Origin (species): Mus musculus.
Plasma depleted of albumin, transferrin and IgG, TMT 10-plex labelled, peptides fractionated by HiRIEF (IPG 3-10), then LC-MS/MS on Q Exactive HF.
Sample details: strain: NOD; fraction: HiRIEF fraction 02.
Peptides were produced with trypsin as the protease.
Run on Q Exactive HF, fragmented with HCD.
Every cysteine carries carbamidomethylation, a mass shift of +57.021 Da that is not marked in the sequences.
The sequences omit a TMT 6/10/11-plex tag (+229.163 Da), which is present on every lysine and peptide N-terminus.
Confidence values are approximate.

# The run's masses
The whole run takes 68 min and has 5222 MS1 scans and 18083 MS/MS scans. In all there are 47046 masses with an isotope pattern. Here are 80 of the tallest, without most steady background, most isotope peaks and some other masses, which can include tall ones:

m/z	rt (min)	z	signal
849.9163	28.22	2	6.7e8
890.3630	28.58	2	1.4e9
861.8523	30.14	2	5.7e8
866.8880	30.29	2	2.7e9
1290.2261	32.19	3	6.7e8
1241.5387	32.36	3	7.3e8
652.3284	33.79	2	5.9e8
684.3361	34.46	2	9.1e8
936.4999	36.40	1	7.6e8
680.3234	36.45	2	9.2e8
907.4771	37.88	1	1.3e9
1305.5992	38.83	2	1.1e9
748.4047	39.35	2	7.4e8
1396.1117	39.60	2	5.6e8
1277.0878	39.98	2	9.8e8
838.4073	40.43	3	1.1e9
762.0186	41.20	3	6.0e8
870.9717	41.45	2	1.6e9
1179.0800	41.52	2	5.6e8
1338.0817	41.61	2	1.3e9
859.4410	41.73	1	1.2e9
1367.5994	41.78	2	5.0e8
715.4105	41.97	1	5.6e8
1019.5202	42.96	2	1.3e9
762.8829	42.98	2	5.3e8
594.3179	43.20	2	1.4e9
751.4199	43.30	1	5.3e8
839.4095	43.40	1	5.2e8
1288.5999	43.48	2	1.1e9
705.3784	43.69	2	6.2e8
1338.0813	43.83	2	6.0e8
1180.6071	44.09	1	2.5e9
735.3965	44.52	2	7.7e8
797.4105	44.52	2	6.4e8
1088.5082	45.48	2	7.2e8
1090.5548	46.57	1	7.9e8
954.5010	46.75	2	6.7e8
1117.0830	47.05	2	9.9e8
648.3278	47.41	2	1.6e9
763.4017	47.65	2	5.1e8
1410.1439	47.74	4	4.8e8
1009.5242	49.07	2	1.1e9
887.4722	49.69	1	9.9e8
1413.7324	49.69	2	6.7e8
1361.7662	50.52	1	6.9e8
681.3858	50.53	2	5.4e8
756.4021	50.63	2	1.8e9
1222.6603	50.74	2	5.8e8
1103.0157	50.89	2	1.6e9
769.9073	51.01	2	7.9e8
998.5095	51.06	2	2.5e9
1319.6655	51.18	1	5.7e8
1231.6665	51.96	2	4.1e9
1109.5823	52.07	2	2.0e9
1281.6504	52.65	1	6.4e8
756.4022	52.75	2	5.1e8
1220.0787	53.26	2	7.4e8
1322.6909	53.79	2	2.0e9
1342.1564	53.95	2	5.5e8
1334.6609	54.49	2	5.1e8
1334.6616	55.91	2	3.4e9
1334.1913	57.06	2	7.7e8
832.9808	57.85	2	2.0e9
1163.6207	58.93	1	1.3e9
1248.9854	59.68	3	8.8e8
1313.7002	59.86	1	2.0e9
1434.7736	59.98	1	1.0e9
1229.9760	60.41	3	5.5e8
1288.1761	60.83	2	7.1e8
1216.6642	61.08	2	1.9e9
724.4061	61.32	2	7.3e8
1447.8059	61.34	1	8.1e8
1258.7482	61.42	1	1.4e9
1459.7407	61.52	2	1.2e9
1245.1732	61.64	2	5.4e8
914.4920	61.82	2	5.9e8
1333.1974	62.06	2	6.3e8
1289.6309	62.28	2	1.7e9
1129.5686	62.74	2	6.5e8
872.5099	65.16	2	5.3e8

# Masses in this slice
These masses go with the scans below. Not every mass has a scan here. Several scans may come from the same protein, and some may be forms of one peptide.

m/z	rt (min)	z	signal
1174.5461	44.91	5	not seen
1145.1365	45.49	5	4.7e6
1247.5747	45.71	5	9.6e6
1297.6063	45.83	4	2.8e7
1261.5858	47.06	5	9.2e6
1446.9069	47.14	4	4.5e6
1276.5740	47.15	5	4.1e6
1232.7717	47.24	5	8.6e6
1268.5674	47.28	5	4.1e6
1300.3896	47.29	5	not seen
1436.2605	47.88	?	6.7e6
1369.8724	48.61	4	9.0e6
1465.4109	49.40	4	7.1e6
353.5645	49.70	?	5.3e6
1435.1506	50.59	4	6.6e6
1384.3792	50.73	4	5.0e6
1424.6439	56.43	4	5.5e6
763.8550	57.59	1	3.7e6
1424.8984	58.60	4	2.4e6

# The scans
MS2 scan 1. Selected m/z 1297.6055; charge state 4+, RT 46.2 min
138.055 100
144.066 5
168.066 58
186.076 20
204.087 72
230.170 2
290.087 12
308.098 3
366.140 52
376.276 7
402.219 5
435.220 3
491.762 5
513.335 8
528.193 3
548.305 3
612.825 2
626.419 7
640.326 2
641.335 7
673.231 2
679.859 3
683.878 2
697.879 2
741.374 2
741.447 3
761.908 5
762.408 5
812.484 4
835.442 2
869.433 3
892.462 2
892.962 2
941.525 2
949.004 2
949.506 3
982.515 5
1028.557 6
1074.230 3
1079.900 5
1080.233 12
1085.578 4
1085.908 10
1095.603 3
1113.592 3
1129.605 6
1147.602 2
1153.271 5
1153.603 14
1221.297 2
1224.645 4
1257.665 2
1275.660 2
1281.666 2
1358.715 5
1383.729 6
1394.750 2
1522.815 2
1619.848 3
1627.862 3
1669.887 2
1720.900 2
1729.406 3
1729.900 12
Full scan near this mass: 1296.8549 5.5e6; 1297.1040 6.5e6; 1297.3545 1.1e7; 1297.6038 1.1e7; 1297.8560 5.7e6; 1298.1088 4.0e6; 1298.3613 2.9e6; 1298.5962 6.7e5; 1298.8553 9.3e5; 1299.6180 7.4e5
Proposed peptides: {"GDTHTQILEGLQFNLTQTSEADIHK with an N-glycan of about 1931 Da, composition not settled, taking the precursor as the M+2 isotope peak": "fairly confident"}
Identified fragments:
138.055 100 ox HexNAc fragment
144.066 5 ox HexNAc fragment
168.066 58 ox HexNAc-2H2O
186.076 20 ox HexNAc-H2O
204.087 72 ox HexNAc
230.170 2 whole tag
290.087 12 ?
308.098 3 ?
366.140 52 ox HexHexNAc
376.276 7 y1
402.219 5 b2
435.220 3 b6++
491.762 5 b7++
513.335 8 y2
528.193 3 ox Hex2HexNAc
548.305 3 b8++
612.825 2 b9++
626.419 7 y3
640.326 2 b4
641.335 7 b10++
673.231 2 ?
679.859 3 y10++
683.878 2 ?
697.879 2 b11++
741.374 2 b5
741.447 3 y4
761.908 5 b12++
762.408 5 b12++ isotope
812.484 4 y5
835.442 2 b13++
869.433 3 b6
892.462 2 b14++
892.962 2 b14++ isotope
941.525 2 y6
949.004 2 b15++
949.506 3 b15++ isotope
982.515 5 b7
1028.557 6 y7
1074.230 3 ?
1079.900 5 ?
1080.233 12 ?
1085.578 4 Y0+++
1085.908 10 Y0+++ isotope
1095.603 3 b8
1113.592 3 ?
1129.605 6 y8
1147.602 2 ?
1153.271 5 Y1+++
1153.603 14 Y1+++ isotope
1221.297 2 ?
1224.645 4 b9
1257.665 2 y9
1275.660 2 ?
1281.666 2 b10
1358.715 5 y10
1383.729 6 ?
1394.750 2 b11
1522.815 2 b12
1619.848 3 ?
1627.862 3 Y0++
1669.887 2 b13
1720.900 2 ?
1729.406 3 Y1++
1729.900 12 Y1++ isotope

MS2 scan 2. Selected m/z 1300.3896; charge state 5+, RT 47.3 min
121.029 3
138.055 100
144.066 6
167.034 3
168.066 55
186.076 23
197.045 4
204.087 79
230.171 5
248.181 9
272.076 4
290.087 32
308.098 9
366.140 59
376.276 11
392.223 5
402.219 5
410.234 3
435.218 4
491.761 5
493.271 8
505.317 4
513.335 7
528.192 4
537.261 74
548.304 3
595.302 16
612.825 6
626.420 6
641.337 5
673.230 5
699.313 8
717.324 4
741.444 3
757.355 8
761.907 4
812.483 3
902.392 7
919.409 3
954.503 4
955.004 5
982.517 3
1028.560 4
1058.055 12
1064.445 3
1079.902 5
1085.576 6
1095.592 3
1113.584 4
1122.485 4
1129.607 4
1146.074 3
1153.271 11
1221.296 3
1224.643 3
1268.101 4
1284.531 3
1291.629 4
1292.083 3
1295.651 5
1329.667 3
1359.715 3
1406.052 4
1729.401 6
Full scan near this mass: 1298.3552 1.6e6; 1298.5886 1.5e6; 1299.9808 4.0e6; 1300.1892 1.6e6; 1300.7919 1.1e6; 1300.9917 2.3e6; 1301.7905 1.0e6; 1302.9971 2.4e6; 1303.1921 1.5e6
Proposed peptides: {"GDTHTQILEGLQFNLTQTSEADIHK with an N-glycan of about 3243 Da, composition not settled": "fairly confident"}
Identified fragments:
121.029 3 ?
138.055 100 ox HexNAc fragment
144.066 6 ox HexNAc fragment
167.034 3 ?
168.066 55 ox HexNAc-2H2O
186.076 23 ox HexNAc-H2O
197.045 4 ?
204.087 79 ox HexNAc
230.171 5 whole tag
248.181 9 ?
272.076 4 ?
290.087 32 ?
308.098 9 ?
366.140 59 ox HexHexNAc
376.276 11 y1
392.223 5 ?
402.219 5 b2
410.234 3 ?
435.218 4 b6++
491.761 5 b7++
493.271 8 ?
505.317 4 ?
513.335 7 y2
528.192 4 ox Hex2HexNAc
537.261 74 ?
548.304 3 b8++
595.302 16 ?
612.825 6 b9++
626.420 6 y3
641.337 5 b10++
673.230 5 ?
699.313 8 ?
717.324 4 ?
741.444 3 y4
757.355 8 ?
761.907 4 b12++
812.483 3 y5
902.392 7 ?
919.409 3 ?
954.503 4 ?
955.004 5 ?
982.517 3 b7
1028.560 4 y7
1058.055 12 ?
1064.445 3 ?
1079.902 5 ?
1085.576 6 Y0+++
1095.592 3 b8
1113.584 4 ?
1122.485 4 ?
1129.607 4 y8
1146.074 3 ?
1153.271 11 Y1+++
1221.296 3 ?
1224.643 3 b9
1268.101 4 ?
1284.531 3 ?
1291.629 4 ?
1292.083 3 ?
1295.651 5 ?
1329.667 3 ?
1359.715 3 ?
1406.052 4 ?
1729.401 6 Y1++

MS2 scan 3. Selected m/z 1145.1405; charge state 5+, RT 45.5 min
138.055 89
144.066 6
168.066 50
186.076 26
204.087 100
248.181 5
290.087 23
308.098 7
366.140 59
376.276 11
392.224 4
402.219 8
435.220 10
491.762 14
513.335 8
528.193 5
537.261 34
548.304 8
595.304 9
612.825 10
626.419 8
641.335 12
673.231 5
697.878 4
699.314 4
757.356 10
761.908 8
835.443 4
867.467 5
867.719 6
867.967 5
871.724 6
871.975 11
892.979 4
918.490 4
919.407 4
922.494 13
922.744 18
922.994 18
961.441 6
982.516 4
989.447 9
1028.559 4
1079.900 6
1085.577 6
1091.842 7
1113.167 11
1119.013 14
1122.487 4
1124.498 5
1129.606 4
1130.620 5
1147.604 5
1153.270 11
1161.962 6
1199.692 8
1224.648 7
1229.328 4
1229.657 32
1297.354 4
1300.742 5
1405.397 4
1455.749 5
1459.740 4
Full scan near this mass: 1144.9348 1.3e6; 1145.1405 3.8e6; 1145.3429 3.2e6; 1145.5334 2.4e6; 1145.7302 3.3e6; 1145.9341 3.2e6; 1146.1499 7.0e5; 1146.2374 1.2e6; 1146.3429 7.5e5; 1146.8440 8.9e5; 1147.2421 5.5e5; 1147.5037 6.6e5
Proposed peptides: {"GDTHTQILEGLQFNLTQTSEADIHK, glycosylated (about 2467 Da of glycan, composition uncertain)": "fairly confident"}
Identified fragments:
138.055 89 ox HexNAc fragment
144.066 6 ox HexNAc fragment
168.066 50 ox HexNAc-2H2O
186.076 26 ox HexNAc-H2O
204.087 100 ox HexNAc
248.181 5 ?
290.087 23 ?
308.098 7 ?
366.140 59 ox HexHexNAc
376.276 11 y1
392.224 4 ?
402.219 8 b2
435.220 10 b6++
491.762 14 b7++
513.335 8 y2
528.193 5 ox Hex2HexNAc
537.261 34 ?
548.304 8 b8++
595.304 9 ?
612.825 10 b9++
626.419 8 y3
641.335 12 b10++
673.231 5 ?
697.878 4 b11++
699.314 4 ?
757.356 10 ?
761.908 8 b12++
835.443 4 b13++
867.467 5 ?
867.719 6 ?
867.967 5 ?
871.724 6 ?
871.975 11 ?
892.979 4 ?
918.490 4 ?
919.407 4 ?
922.494 13 ?
922.744 18 ?
922.994 18 ?
961.441 6 ?
982.516 4 b7
989.447 9 ?
1028.559 4 y7
1079.900 6 ?
1085.577 6 Y0+++
1091.842 7 ?
1113.167 11 ?
1119.013 14 ?
1122.487 4 ?
1124.498 5 ?
1129.606 4 y8
1130.620 5 ?
1147.604 5 ?
1153.270 11 Y1+++
1161.962 6 ?
1199.692 8 ?
1224.648 7 b9
1229.328 4 ?
1229.657 32 ?
1297.354 4 ?
1300.742 5 ?
1405.397 4 ?
1455.749 5 ?
1459.740 4 ?

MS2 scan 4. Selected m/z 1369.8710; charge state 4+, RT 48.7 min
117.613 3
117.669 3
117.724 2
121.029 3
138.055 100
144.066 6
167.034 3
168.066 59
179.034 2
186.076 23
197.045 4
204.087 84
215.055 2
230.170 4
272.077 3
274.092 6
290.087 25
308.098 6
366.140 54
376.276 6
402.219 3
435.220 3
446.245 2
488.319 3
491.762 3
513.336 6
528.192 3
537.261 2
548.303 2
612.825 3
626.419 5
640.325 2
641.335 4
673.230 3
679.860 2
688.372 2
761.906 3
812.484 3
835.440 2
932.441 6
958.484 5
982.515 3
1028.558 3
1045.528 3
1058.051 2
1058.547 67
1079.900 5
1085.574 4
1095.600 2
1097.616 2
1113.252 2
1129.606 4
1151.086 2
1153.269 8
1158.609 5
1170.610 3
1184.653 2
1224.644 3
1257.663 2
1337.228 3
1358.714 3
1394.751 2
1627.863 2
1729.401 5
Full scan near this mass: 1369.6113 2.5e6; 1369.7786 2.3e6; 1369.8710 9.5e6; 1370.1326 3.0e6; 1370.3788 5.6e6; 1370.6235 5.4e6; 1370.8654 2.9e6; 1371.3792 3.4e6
Proposed peptides: {"GDTHTQILEGLQFN[Glycan:HexNAc4Hex5NeuAc1NeuGc1]LTQTSEADIHK as its M+1 isotope": "fairly confident"}
Identified fragments:
117.613 3 ?
117.669 3 ?
117.724 2 ?
121.029 3 ?
138.055 100 ox HexNAc fragment
144.066 6 ox HexNAc fragment
167.034 3 ?
168.066 59 ox HexNAc-2H2O
179.034 2 ?
186.076 23 ox HexNAc-H2O
197.045 4 ?
204.087 84 ox HexNAc
215.055 2 ?
230.170 4 whole tag
272.077 3 ?
274.092 6 ox NeuAc-H2O
290.087 25 ox NeuGc-H2O
308.098 6 ox NeuGc
366.140 54 ox HexHexNAc
376.276 6 y1
402.219 3 b2
435.220 3 b6++
446.245 2 ?
488.319 3 ?
491.762 3 b7++
513.336 6 y2
528.192 3 ox Hex2HexNAc
537.261 2 ?
548.303 2 b8++
612.825 3 b9++
626.419 5 y3
640.325 2 b4
641.335 4 b10++
673.230 3 ?
679.860 2 y10++
688.372 2 ?
761.906 3 b12++
812.484 3 y5
835.440 2 b13++
932.441 6 ?
958.484 5 ?
982.515 3 b7
1028.558 3 y7
1045.528 3 ?
1058.051 2 ?
1058.547 67 ?
1079.900 5 ?
1085.574 4 Y0+++
1095.600 2 b8
1097.616 2 ?
1113.252 2 ?
1129.606 4 y8
1151.086 2 ?
1153.269 8 Y1+++
1158.609 5 ?
1170.610 3 ?
1184.653 2 ?
1224.644 3 b9
1257.663 2 y9
1337.228 3 ?
1358.714 3 y10
1394.751 2 b11
1627.863 2 Y0++
1729.401 5 Y1++

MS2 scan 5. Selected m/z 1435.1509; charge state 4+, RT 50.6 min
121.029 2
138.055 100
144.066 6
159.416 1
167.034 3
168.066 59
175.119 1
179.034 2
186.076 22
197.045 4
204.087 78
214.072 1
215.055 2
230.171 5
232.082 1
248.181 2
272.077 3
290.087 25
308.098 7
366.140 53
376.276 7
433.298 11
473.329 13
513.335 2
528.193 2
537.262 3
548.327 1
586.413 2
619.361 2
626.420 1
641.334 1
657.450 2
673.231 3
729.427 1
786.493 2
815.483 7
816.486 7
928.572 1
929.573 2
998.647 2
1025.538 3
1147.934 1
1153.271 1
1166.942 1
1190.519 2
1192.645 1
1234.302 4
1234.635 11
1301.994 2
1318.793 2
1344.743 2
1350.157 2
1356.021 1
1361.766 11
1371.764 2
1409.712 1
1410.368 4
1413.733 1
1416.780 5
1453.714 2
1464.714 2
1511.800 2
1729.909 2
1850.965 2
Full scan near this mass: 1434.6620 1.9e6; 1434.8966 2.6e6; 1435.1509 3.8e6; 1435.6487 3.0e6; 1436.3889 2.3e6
Proposed peptides: unassigned

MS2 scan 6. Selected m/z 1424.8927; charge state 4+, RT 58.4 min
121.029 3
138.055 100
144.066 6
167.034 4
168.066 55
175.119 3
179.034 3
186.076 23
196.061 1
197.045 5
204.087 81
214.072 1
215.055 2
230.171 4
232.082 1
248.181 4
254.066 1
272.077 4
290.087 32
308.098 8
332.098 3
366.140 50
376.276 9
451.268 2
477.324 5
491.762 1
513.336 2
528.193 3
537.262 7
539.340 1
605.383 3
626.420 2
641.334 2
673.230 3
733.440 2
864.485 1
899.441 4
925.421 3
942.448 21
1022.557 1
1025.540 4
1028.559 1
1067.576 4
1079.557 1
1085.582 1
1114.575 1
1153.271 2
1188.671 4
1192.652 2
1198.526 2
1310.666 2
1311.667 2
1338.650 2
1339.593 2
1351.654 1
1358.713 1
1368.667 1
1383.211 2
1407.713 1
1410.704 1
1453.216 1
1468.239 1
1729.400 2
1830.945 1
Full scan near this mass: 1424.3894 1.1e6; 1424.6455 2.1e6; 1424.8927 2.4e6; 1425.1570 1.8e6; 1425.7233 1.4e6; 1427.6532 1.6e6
Proposed peptides: {"GDTHTQILEGLQFN[Glycan:HexNAc5Hex5NeuGc2]LTQTSEADIHK as its M+2 isotope": "fairly confident"}
Identified fragments:
121.029 3 ?
138.055 100 ox HexNAc fragment
144.066 6 ox HexNAc fragment
167.034 4 ?
168.066 55 ox HexNAc-2H2O
175.119 3 ?
179.034 3 ?
186.076 23 ox HexNAc-H2O
196.061 1 ?
197.045 5 ?
204.087 81 ox HexNAc
214.072 1 ?
215.055 2 ?
230.171 4 whole tag
232.082 1 ?
248.181 4 ?
254.066 1 ?
272.077 4 ?
290.087 32 ox NeuGc-H2O
308.098 8 ox NeuGc
332.098 3 ?
366.140 50 ox HexHexNAc
376.276 9 y1
451.268 2 ?
477.324 5 ?
491.762 1 b7++
513.336 2 y2
528.193 3 ox Hex2HexNAc
537.262 7 ?
539.340 1 ?
605.383 3 ?
626.420 2 y3
641.334 2 b10++
673.230 3 ?
733.440 2 ?
864.485 1 ?
899.441 4 ?
925.421 3 ?
942.448 21 ?
1022.557 1 ?
1025.540 4 ?
1028.559 1 y7
1067.576 4 ?
1079.557 1 ?
1085.582 1 Y0+++
1114.575 1 ?
1153.271 2 Y1+++
1188.671 4 ?
1192.652 2 ?
1198.526 2 ?
1310.666 2 ?
1311.667 2 ?
1338.650 2 ?
1339.593 2 ?
1351.654 1 ?
1358.713 1 y10
1368.667 1 ?
1383.211 2 ?
1407.713 1 ?
1410.704 1 ?
1453.216 1 ?
1468.239 1 ?
1729.400 2 Y1++
1830.945 1 Y2++

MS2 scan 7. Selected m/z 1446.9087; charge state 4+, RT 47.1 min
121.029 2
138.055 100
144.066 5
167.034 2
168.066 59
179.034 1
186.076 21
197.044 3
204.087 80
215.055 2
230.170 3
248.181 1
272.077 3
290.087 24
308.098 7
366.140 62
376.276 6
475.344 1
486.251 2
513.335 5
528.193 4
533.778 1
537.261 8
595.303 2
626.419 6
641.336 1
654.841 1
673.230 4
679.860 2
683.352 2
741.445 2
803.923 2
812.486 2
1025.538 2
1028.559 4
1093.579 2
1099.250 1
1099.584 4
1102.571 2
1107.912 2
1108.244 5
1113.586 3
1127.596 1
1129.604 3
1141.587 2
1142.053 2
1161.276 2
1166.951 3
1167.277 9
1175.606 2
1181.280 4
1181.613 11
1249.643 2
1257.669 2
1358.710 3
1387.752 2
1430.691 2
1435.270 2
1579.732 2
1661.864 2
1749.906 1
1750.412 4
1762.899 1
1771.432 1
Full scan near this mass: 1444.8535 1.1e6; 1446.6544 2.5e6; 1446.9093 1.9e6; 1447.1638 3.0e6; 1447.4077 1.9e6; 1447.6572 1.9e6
Proposed peptides: unknown

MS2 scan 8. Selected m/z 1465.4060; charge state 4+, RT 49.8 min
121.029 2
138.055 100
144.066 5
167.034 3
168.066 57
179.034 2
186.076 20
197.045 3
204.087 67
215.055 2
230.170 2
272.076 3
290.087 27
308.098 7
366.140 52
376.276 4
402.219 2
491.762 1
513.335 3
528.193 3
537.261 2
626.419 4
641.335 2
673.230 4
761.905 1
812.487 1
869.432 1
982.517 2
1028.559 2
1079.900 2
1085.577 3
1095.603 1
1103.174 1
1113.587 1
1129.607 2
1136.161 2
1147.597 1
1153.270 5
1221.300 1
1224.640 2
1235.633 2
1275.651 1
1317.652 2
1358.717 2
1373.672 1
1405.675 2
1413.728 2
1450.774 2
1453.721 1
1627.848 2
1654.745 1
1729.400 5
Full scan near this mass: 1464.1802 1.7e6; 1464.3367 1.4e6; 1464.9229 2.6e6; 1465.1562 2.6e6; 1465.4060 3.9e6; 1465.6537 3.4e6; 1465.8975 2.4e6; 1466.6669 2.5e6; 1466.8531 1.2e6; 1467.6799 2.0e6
Proposed peptides: {"GDTHTQILEGLQFN[Glycan:HexNAc5Hex6NeuGc2]LTQTSEADIHK as its M+2 isotope": "fairly confident"}
Identified fragments:
121.029 2 ?
138.055 100 ox HexNAc fragment
144.066 5 ox HexNAc fragment
167.034 3 ?
168.066 57 ox HexNAc-2H2O
179.034 2 ?
186.076 20 ox HexNAc-H2O
197.045 3 ?
204.087 67 ox HexNAc
215.055 2 ?
230.170 2 whole tag
272.076 3 ?
290.087 27 ox NeuGc-H2O
308.098 7 ox NeuGc
366.140 52 ox HexHexNAc
376.276 4 y1
402.219 2 b2
491.762 1 b7++
513.335 3 y2
528.193 3 ox Hex2HexNAc
537.261 2 ?
626.419 4 y3
641.335 2 b10++
673.230 4 ?
761.905 1 b12++
812.487 1 y5
869.432 1 b6
982.517 2 b7
1028.559 2 y7
1079.900 2 ?
1085.577 3 Y0+++
1095.603 1 b8
1103.174 1 ?
1113.587 1 ?
1129.607 2 y8
1136.161 2 ?
1147.597 1 ?
1153.270 5 Y1+++
1221.300 1 ?
1224.640 2 b9
1235.633 2 ?
1275.651 1 ?
1317.652 2 ?
1358.717 2 y10
1373.672 1 ?
1405.675 2 ?
1413.728 2 ?
1450.774 2 ?
1453.721 1 ?
1627.848 2 Y0++
1654.745 1 ?
1729.400 5 Y1++

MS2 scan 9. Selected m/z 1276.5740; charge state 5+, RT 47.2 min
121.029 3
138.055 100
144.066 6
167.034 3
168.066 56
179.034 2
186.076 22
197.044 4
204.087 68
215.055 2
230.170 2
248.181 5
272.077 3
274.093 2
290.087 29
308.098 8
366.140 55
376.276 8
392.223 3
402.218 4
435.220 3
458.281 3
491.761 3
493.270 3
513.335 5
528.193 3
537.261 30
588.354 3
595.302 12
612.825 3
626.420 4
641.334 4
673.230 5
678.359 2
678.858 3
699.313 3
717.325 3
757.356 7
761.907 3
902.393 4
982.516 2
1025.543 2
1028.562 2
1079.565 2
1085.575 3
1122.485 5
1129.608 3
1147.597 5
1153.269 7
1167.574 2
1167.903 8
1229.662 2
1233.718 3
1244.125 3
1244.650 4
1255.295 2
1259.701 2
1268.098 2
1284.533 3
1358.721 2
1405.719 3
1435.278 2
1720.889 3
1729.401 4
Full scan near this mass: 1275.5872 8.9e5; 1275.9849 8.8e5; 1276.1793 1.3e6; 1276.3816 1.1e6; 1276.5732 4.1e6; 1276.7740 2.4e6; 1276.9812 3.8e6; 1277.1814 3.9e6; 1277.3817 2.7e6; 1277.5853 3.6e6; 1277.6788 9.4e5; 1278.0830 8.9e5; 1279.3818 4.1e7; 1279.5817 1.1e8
Proposed peptides: {"GDTHTQILEGLQFNLTQTSEADIHK with an N-glycan of about 3123 Da, composition not settled, taking the precursor as the M+1 isotope peak": "fairly confident"}
Identified fragments:
121.029 3 ?
138.055 100 ox HexNAc fragment
144.066 6 ox HexNAc fragment
167.034 3 ?
168.066 56 ox HexNAc-2H2O
179.034 2 ?
186.076 22 ox HexNAc-H2O
197.044 4 ?
204.087 68 ox HexNAc
215.055 2 ?
230.170 2 whole tag
248.181 5 ?
272.077 3 ?
274.093 2 ox NeuAc-H2O
290.087 29 ?
308.098 8 ?
366.140 55 ox HexHexNAc
376.276 8 y1
392.223 3 ?
402.218 4 b2
435.220 3 b6++
458.281 3 ?
491.761 3 b7++
493.270 3 ?
513.335 5 y2
528.193 3 ox Hex2HexNAc
537.261 30 ?
588.354 3 ?
595.302 12 ?
612.825 3 b9++
626.420 4 y3
641.334 4 b10++
673.230 5 ?
678.359 2 ?
678.858 3 ?
699.313 3 ?
717.325 3 ?
757.356 7 ?
761.907 3 b12++
902.393 4 ?
982.516 2 b7
1025.543 2 ?
1028.562 2 y7
1079.565 2 ?
1085.575 3 Y0+++
1122.485 5 ?
1129.608 3 y8
1147.597 5 ?
1153.269 7 Y1+++
1167.574 2 ?
1167.903 8 ?
1229.662 2 ?
1233.718 3 ?
1244.125 3 ?
1244.650 4 ?
1255.295 2 ?
1259.701 2 ?
1268.098 2 ?
1284.533 3 ?
1358.721 2 y10
1405.719 3 ?
1435.278 2 ?
1720.889 3 ?
1729.401 4 Y1++

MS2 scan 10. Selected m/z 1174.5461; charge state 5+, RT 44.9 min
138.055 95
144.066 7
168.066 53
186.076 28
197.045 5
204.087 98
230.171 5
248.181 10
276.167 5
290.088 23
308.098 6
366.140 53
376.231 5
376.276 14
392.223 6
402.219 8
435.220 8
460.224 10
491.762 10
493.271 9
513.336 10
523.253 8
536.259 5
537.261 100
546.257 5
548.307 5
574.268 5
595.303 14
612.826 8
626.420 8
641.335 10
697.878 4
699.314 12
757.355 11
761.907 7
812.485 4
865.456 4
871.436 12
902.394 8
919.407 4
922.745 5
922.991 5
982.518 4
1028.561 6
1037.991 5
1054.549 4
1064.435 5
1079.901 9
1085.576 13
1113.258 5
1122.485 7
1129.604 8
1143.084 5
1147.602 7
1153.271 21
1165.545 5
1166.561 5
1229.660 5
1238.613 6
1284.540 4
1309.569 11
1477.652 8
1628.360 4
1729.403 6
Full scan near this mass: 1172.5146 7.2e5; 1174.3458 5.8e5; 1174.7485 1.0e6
Proposed peptides: {"GDTHTQILEGLQFNLTQTSEADIHK with an N-glycan of about 2612 Da, composition not settled, taking the precursor as the M+2 isotope peak": "fairly confident"}
Identified fragments:
138.055 95 ox HexNAc fragment
144.066 7 ox HexNAc fragment
168.066 53 ox HexNAc-2H2O
186.076 28 ox HexNAc-H2O
197.045 5 ?
204.087 98 ox HexNAc
230.171 5 whole tag
248.181 10 ?
276.167 5 ?
290.088 23 ?
308.098 6 ?
366.140 53 ox HexHexNAc
376.231 5 ?
376.276 14 y1
392.223 6 ?
402.219 8 b2
435.220 8 b6++
460.224 10 ?
491.762 10 b7++
493.271 9 ?
513.336 10 y2
523.253 8 ?
536.259 5 ?
537.261 100 ?
546.257 5 ?
548.307 5 b8++
574.268 5 ?
595.303 14 ?
612.826 8 b9++
626.420 8 y3
641.335 10 b10++
697.878 4 b11++
699.314 12 ?
757.355 11 ?
761.907 7 b12++
812.485 4 y5
865.456 4 ?
871.436 12 ?
902.394 8 ?
919.407 4 ?
922.745 5 ?
922.991 5 ?
982.518 4 b7
1028.561 6 y7
1037.991 5 ?
1054.549 4 b17-H2O++
1064.435 5 ?
1079.901 9 ?
1085.576 13 Y0+++
1113.258 5 ?
1122.485 7 ?
1129.604 8 y8
1143.084 5 ?
1147.602 7 ?
1153.271 21 Y1+++
1165.545 5 ?
1166.561 5 ?
1229.660 5 ?
1238.613 6 ?
1284.540 4 ?
1309.569 11 ?
1477.652 8 ?
1628.360 4 ?
1729.403 6 Y1++

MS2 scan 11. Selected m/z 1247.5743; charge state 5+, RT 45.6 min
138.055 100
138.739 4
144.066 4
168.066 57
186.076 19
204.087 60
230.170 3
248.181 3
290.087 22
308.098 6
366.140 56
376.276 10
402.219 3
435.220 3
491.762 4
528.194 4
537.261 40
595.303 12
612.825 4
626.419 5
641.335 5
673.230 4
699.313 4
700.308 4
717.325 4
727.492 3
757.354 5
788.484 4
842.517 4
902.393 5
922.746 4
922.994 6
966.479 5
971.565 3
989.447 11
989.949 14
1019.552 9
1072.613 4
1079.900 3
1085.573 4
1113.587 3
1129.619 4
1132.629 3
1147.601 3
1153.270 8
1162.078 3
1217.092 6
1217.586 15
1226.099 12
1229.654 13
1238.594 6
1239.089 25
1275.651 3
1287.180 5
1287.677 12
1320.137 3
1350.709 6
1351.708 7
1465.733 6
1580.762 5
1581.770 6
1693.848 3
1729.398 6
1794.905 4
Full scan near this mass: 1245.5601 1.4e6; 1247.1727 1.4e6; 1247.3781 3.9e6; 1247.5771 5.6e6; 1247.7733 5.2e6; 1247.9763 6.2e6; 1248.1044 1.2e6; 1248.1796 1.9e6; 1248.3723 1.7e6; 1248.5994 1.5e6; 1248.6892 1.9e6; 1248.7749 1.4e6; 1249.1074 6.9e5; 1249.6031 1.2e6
Proposed peptides: {"GDTHTQILEGLQFNLTQTSEADIHK plus an N-glycan near 2977 Da; its composition is open, taking the precursor as the M+2 isotope peak": "fairly confident"}
Identified fragments:
138.055 100 ox HexNAc fragment
138.739 4 ?
144.066 4 ox HexNAc fragment
168.066 57 ox HexNAc-2H2O
186.076 19 ox HexNAc-H2O
204.087 60 ox HexNAc
230.170 3 whole tag
248.181 3 ?
290.087 22 ?
308.098 6 ?
366.140 56 ox HexHexNAc
376.276 10 y1
402.219 3 b2
435.220 3 b6++
491.762 4 b7++
528.194 4 ox Hex2HexNAc
537.261 40 ?
595.303 12 ?
612.825 4 b9++
626.419 5 y3
641.335 5 b10++
673.230 4 ?
699.313 4 ?
700.308 4 ?
717.325 4 ?
727.492 3 ?
757.354 5 ?
788.484 4 ?
842.517 4 ?
902.393 5 ?
922.746 4 ?
922.994 6 ?
966.479 5 ?
971.565 3 ?
989.447 11 ?
989.949 14 ?
1019.552 9 ?
1072.613 4 ?
1079.900 3 ?
1085.573 4 Y0+++
1113.587 3 ?
1129.619 4 ?
1132.629 3 ?
1147.601 3 ?
1153.270 8 Y1+++
1162.078 3 ?
1217.092 6 ?
1217.586 15 ?
1226.099 12 ?
1229.654 13 ?
1238.594 6 ?
1239.089 25 ?
1275.651 3 ?
1287.180 5 ?
1287.677 12 ?
1320.137 3 ?
1350.709 6 ?
1351.708 7 ?
1465.733 6 ?
1580.762 5 ?
1581.770 6 ?
1693.848 3 ?
1729.398 6 Y1++
1794.905 4 ?

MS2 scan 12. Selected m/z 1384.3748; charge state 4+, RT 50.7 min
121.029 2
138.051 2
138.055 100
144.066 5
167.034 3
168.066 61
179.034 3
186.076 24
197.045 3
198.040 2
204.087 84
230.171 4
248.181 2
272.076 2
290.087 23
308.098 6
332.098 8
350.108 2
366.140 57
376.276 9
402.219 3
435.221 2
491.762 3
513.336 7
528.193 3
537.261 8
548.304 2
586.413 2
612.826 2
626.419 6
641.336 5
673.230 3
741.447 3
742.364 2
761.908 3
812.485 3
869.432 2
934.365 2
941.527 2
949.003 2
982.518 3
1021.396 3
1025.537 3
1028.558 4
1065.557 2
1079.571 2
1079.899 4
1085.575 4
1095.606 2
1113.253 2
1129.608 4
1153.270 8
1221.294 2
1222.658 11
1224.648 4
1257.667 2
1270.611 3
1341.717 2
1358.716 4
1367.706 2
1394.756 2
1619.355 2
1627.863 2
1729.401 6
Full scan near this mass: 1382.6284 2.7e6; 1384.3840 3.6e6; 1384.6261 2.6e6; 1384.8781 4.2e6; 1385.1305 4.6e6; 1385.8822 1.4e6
Proposed peptides: {"GDTHTQILEGLQFN[Glycan:HexNAc5Hex4NeuGc2]LTQTSEADIHK as its M+2 isotope": "fairly confident"}
Identified fragments:
121.029 2 ?
138.051 2 ?
138.055 100 ox HexNAc fragment
144.066 5 ox HexNAc fragment
167.034 3 ?
168.066 61 ox HexNAc-2H2O
179.034 3 ?
186.076 24 ox HexNAc-H2O
197.045 3 ?
198.040 2 ?
204.087 84 ox HexNAc
230.171 4 whole tag
248.181 2 ?
272.076 2 ?
290.087 23 ox NeuGc-H2O
308.098 6 ox NeuGc
332.098 8 ?
350.108 2 ?
366.140 57 ox HexHexNAc
376.276 9 y1
402.219 3 b2
435.221 2 b6++
491.762 3 b7++
513.336 7 y2
528.193 3 ox Hex2HexNAc
537.261 8 ?
548.304 2 b8++
586.413 2 ?
612.826 2 b9++
626.419 6 y3
641.336 5 b10++
673.230 3 ?
741.447 3 y4
742.364 2 ?
761.908 3 b12++
812.485 3 y5
869.432 2 b6
934.365 2 ?
941.527 2 y6
949.003 2 b15++
982.518 3 b7
1021.396 3 ?
1025.537 3 ?
1028.558 4 y7
1065.557 2 ?
1079.571 2 ?
1079.899 4 ?
1085.575 4 Y0+++
1095.606 2 b8
1113.253 2 ?
1129.608 4 y8
1153.270 8 Y1+++
1221.294 2 ?
1222.658 11 ?
1224.648 4 b9
1257.667 2 y9
1270.611 3 ?
1341.717 2 ?
1358.716 4 y10
1367.706 2 ?
1394.756 2 b11
1619.355 2 ?
1627.863 2 Y0++
1729.401 6 Y1++

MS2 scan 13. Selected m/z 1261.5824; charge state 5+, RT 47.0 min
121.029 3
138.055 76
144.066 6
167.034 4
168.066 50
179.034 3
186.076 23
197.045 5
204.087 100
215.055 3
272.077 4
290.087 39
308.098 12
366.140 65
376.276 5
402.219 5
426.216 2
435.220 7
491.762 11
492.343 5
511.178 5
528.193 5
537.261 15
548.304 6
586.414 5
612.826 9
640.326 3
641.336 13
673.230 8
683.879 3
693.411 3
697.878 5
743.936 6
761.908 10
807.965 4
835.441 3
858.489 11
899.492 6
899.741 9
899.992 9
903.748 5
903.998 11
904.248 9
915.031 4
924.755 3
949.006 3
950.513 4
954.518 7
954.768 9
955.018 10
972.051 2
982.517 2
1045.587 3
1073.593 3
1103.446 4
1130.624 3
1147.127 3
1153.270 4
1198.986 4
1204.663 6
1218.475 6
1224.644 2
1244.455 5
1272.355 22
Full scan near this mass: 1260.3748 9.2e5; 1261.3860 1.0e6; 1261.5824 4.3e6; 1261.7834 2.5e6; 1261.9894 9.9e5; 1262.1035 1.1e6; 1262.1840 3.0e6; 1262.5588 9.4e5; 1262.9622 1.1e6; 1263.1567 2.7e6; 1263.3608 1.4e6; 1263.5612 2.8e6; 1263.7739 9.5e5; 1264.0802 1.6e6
Proposed peptides: unidentified

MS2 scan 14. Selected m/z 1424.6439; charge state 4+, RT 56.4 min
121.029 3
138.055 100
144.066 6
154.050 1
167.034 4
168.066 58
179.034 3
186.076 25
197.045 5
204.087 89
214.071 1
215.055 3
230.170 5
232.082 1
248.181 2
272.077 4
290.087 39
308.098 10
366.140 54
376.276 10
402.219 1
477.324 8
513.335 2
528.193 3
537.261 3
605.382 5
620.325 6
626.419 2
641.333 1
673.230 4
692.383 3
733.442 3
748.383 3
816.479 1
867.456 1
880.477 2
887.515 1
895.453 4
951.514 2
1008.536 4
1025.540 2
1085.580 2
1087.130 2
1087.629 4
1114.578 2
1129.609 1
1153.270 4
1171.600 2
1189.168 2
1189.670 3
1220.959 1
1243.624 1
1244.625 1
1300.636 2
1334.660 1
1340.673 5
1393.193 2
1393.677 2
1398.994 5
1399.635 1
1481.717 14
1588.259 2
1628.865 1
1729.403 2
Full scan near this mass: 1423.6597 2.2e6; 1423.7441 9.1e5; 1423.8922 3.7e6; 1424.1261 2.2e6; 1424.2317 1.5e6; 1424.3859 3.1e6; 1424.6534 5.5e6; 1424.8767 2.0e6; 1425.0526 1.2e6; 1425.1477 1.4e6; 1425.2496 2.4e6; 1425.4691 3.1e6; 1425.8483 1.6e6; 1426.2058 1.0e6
Proposed peptides: {"GDTHTQILEGLQFN[Glycan:HexNAc5Hex5NeuGc2]LTQTSEADIHK as its M+1 isotope": "fairly confident"}
Identified fragments:
121.029 3 ?
138.055 100 ox HexNAc fragment
144.066 6 ox HexNAc fragment
154.050 1 ?
167.034 4 ?
168.066 58 ox HexNAc-2H2O
179.034 3 ?
186.076 25 ox HexNAc-H2O
197.045 5 ?
204.087 89 ox HexNAc
214.071 1 ?
215.055 3 ?
230.170 5 whole tag
232.082 1 ?
248.181 2 ?
272.077 4 ?
290.087 39 ox NeuGc-H2O
308.098 10 ox NeuGc
366.140 54 ox HexHexNAc
376.276 10 y1
402.219 1 b2
477.324 8 ?
513.335 2 y2
528.193 3 ox Hex2HexNAc
537.261 3 ?
605.382 5 ?
620.325 6 y9-H2O++
626.419 2 y3
641.333 1 b10++
673.230 4 ?
692.383 3 ?
733.442 3 ?
748.383 3 ?
816.479 1 ?
867.456 1 ?
880.477 2 ?
887.515 1 ?
895.453 4 ?
951.514 2 ?
1008.536 4 ?
1025.540 2 ?
1085.580 2 Y0+++
1087.130 2 ?
1087.629 4 ?
1114.578 2 ?
1129.609 1 y8
1153.270 4 Y1+++
1171.600 2 ?
1189.168 2 ?
1189.670 3 ?
1220.959 1 Y2+++
1243.624 1 ?
1244.625 1 ?
1300.636 2 ?
1334.660 1 ?
1340.673 5 ?
1393.193 2 ?
1393.677 2 ?
1398.994 5 ?
1399.635 1 ?
1481.717 14 ?
1588.259 2 ?
1628.865 1 ?
1729.403 2 Y1++

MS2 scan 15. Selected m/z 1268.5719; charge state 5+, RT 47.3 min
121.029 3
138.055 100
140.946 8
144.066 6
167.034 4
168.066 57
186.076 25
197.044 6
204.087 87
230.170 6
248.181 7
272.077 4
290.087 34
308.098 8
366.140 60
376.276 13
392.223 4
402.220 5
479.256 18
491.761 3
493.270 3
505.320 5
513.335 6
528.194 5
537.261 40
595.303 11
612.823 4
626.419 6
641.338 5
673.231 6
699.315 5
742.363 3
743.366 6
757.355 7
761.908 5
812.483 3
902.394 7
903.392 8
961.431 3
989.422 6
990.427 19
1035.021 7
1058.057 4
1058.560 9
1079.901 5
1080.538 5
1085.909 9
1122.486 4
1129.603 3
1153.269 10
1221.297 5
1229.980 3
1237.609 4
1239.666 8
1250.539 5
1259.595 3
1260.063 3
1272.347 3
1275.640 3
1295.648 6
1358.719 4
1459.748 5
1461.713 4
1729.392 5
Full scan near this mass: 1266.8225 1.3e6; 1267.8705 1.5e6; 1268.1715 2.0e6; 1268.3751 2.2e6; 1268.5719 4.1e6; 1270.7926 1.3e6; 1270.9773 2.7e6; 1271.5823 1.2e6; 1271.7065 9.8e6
Proposed peptides: no confident match

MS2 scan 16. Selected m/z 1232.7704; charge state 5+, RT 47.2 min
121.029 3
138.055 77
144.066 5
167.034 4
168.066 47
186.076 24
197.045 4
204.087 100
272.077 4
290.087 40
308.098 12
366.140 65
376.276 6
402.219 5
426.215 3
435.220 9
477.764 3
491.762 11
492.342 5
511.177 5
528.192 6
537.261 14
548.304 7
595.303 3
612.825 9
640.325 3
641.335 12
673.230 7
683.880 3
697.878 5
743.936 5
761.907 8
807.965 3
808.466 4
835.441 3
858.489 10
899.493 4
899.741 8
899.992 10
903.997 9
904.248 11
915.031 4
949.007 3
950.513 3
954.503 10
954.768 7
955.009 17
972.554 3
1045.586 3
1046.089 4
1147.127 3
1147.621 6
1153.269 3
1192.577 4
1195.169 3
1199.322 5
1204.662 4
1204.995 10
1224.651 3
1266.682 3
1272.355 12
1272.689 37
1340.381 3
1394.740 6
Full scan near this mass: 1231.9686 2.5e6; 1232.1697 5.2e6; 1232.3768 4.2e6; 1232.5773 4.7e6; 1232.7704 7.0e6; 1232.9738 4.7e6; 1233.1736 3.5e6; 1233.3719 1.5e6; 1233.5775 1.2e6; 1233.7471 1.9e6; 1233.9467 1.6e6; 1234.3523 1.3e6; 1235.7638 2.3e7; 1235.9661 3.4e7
Proposed peptides: no reliable match

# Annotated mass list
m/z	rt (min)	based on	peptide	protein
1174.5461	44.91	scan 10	GDTHTQILEGLQFNLTQTSEADIHK, glycosylated (about 2612 Da of glycan, composition uncertain), taking the precursor as the M+2 isotope peak	Serpina1b (or a close relative)
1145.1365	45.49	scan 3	GDTHTQILEGLQFNLTQTSEADIHK plus an N-glycan near 2467 Da; its composition is open	Serpina1b (or a close relative)
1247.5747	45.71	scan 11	GDTHTQILEGLQFNLTQTSEADIHK with an N-glycan of about 2977 Da, composition not settled, taking the precursor as the M+2 isotope peak	Serpina1b (or a close relative)
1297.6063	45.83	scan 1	GDTHTQILEGLQFNLTQTSEADIHK, glycosylated (about 1931 Da of glycan, composition uncertain), taking the precursor as the M+2 isotope peak	Serpina1b (or a close relative)
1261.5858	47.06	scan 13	not assigned	-
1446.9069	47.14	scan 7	not assigned	-
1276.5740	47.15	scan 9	GDTHTQILEGLQFNLTQTSEADIHK plus an N-glycan near 3123 Da; its composition is open, taking the precursor as the M+1 isotope peak	Serpina1b (or a close relative)
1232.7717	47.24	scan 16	not assigned	-
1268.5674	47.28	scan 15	not assigned	-
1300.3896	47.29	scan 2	GDTHTQILEGLQFNLTQTSEADIHK, glycosylated (about 3243 Da of glycan, composition uncertain)	Serpina1b (or a close relative)
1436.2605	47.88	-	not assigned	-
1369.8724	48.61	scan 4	GDTHTQILEGLQFN[Glycan:HexNAc4Hex5NeuAc1NeuGc1]LTQTSEADIHK as its M+1 isotope	Serpina1b (or a close relative)
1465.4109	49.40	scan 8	GDTHTQILEGLQFN[Glycan:HexNAc5Hex6NeuGc2]LTQTSEADIHK as its M+2 isotope	Serpina1b (or a close relative)
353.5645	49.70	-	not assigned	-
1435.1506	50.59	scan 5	not assigned	-
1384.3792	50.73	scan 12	GDTHTQILEGLQFN[Glycan:HexNAc5Hex4NeuGc2]LTQTSEADIHK as its M+2 isotope	Serpina1b (or a close relative)
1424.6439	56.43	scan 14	GDTHTQILEGLQFN[Glycan:HexNAc5Hex5NeuGc2]LTQTSEADIHK as its M+1 isotope	Serpina1b (or a close relative)
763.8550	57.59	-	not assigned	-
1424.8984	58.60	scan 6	GDTHTQILEGLQFN[Glycan:HexNAc5Hex5NeuGc2]LTQTSEADIHK as its M+2 isotope	Serpina1b (or a close relative)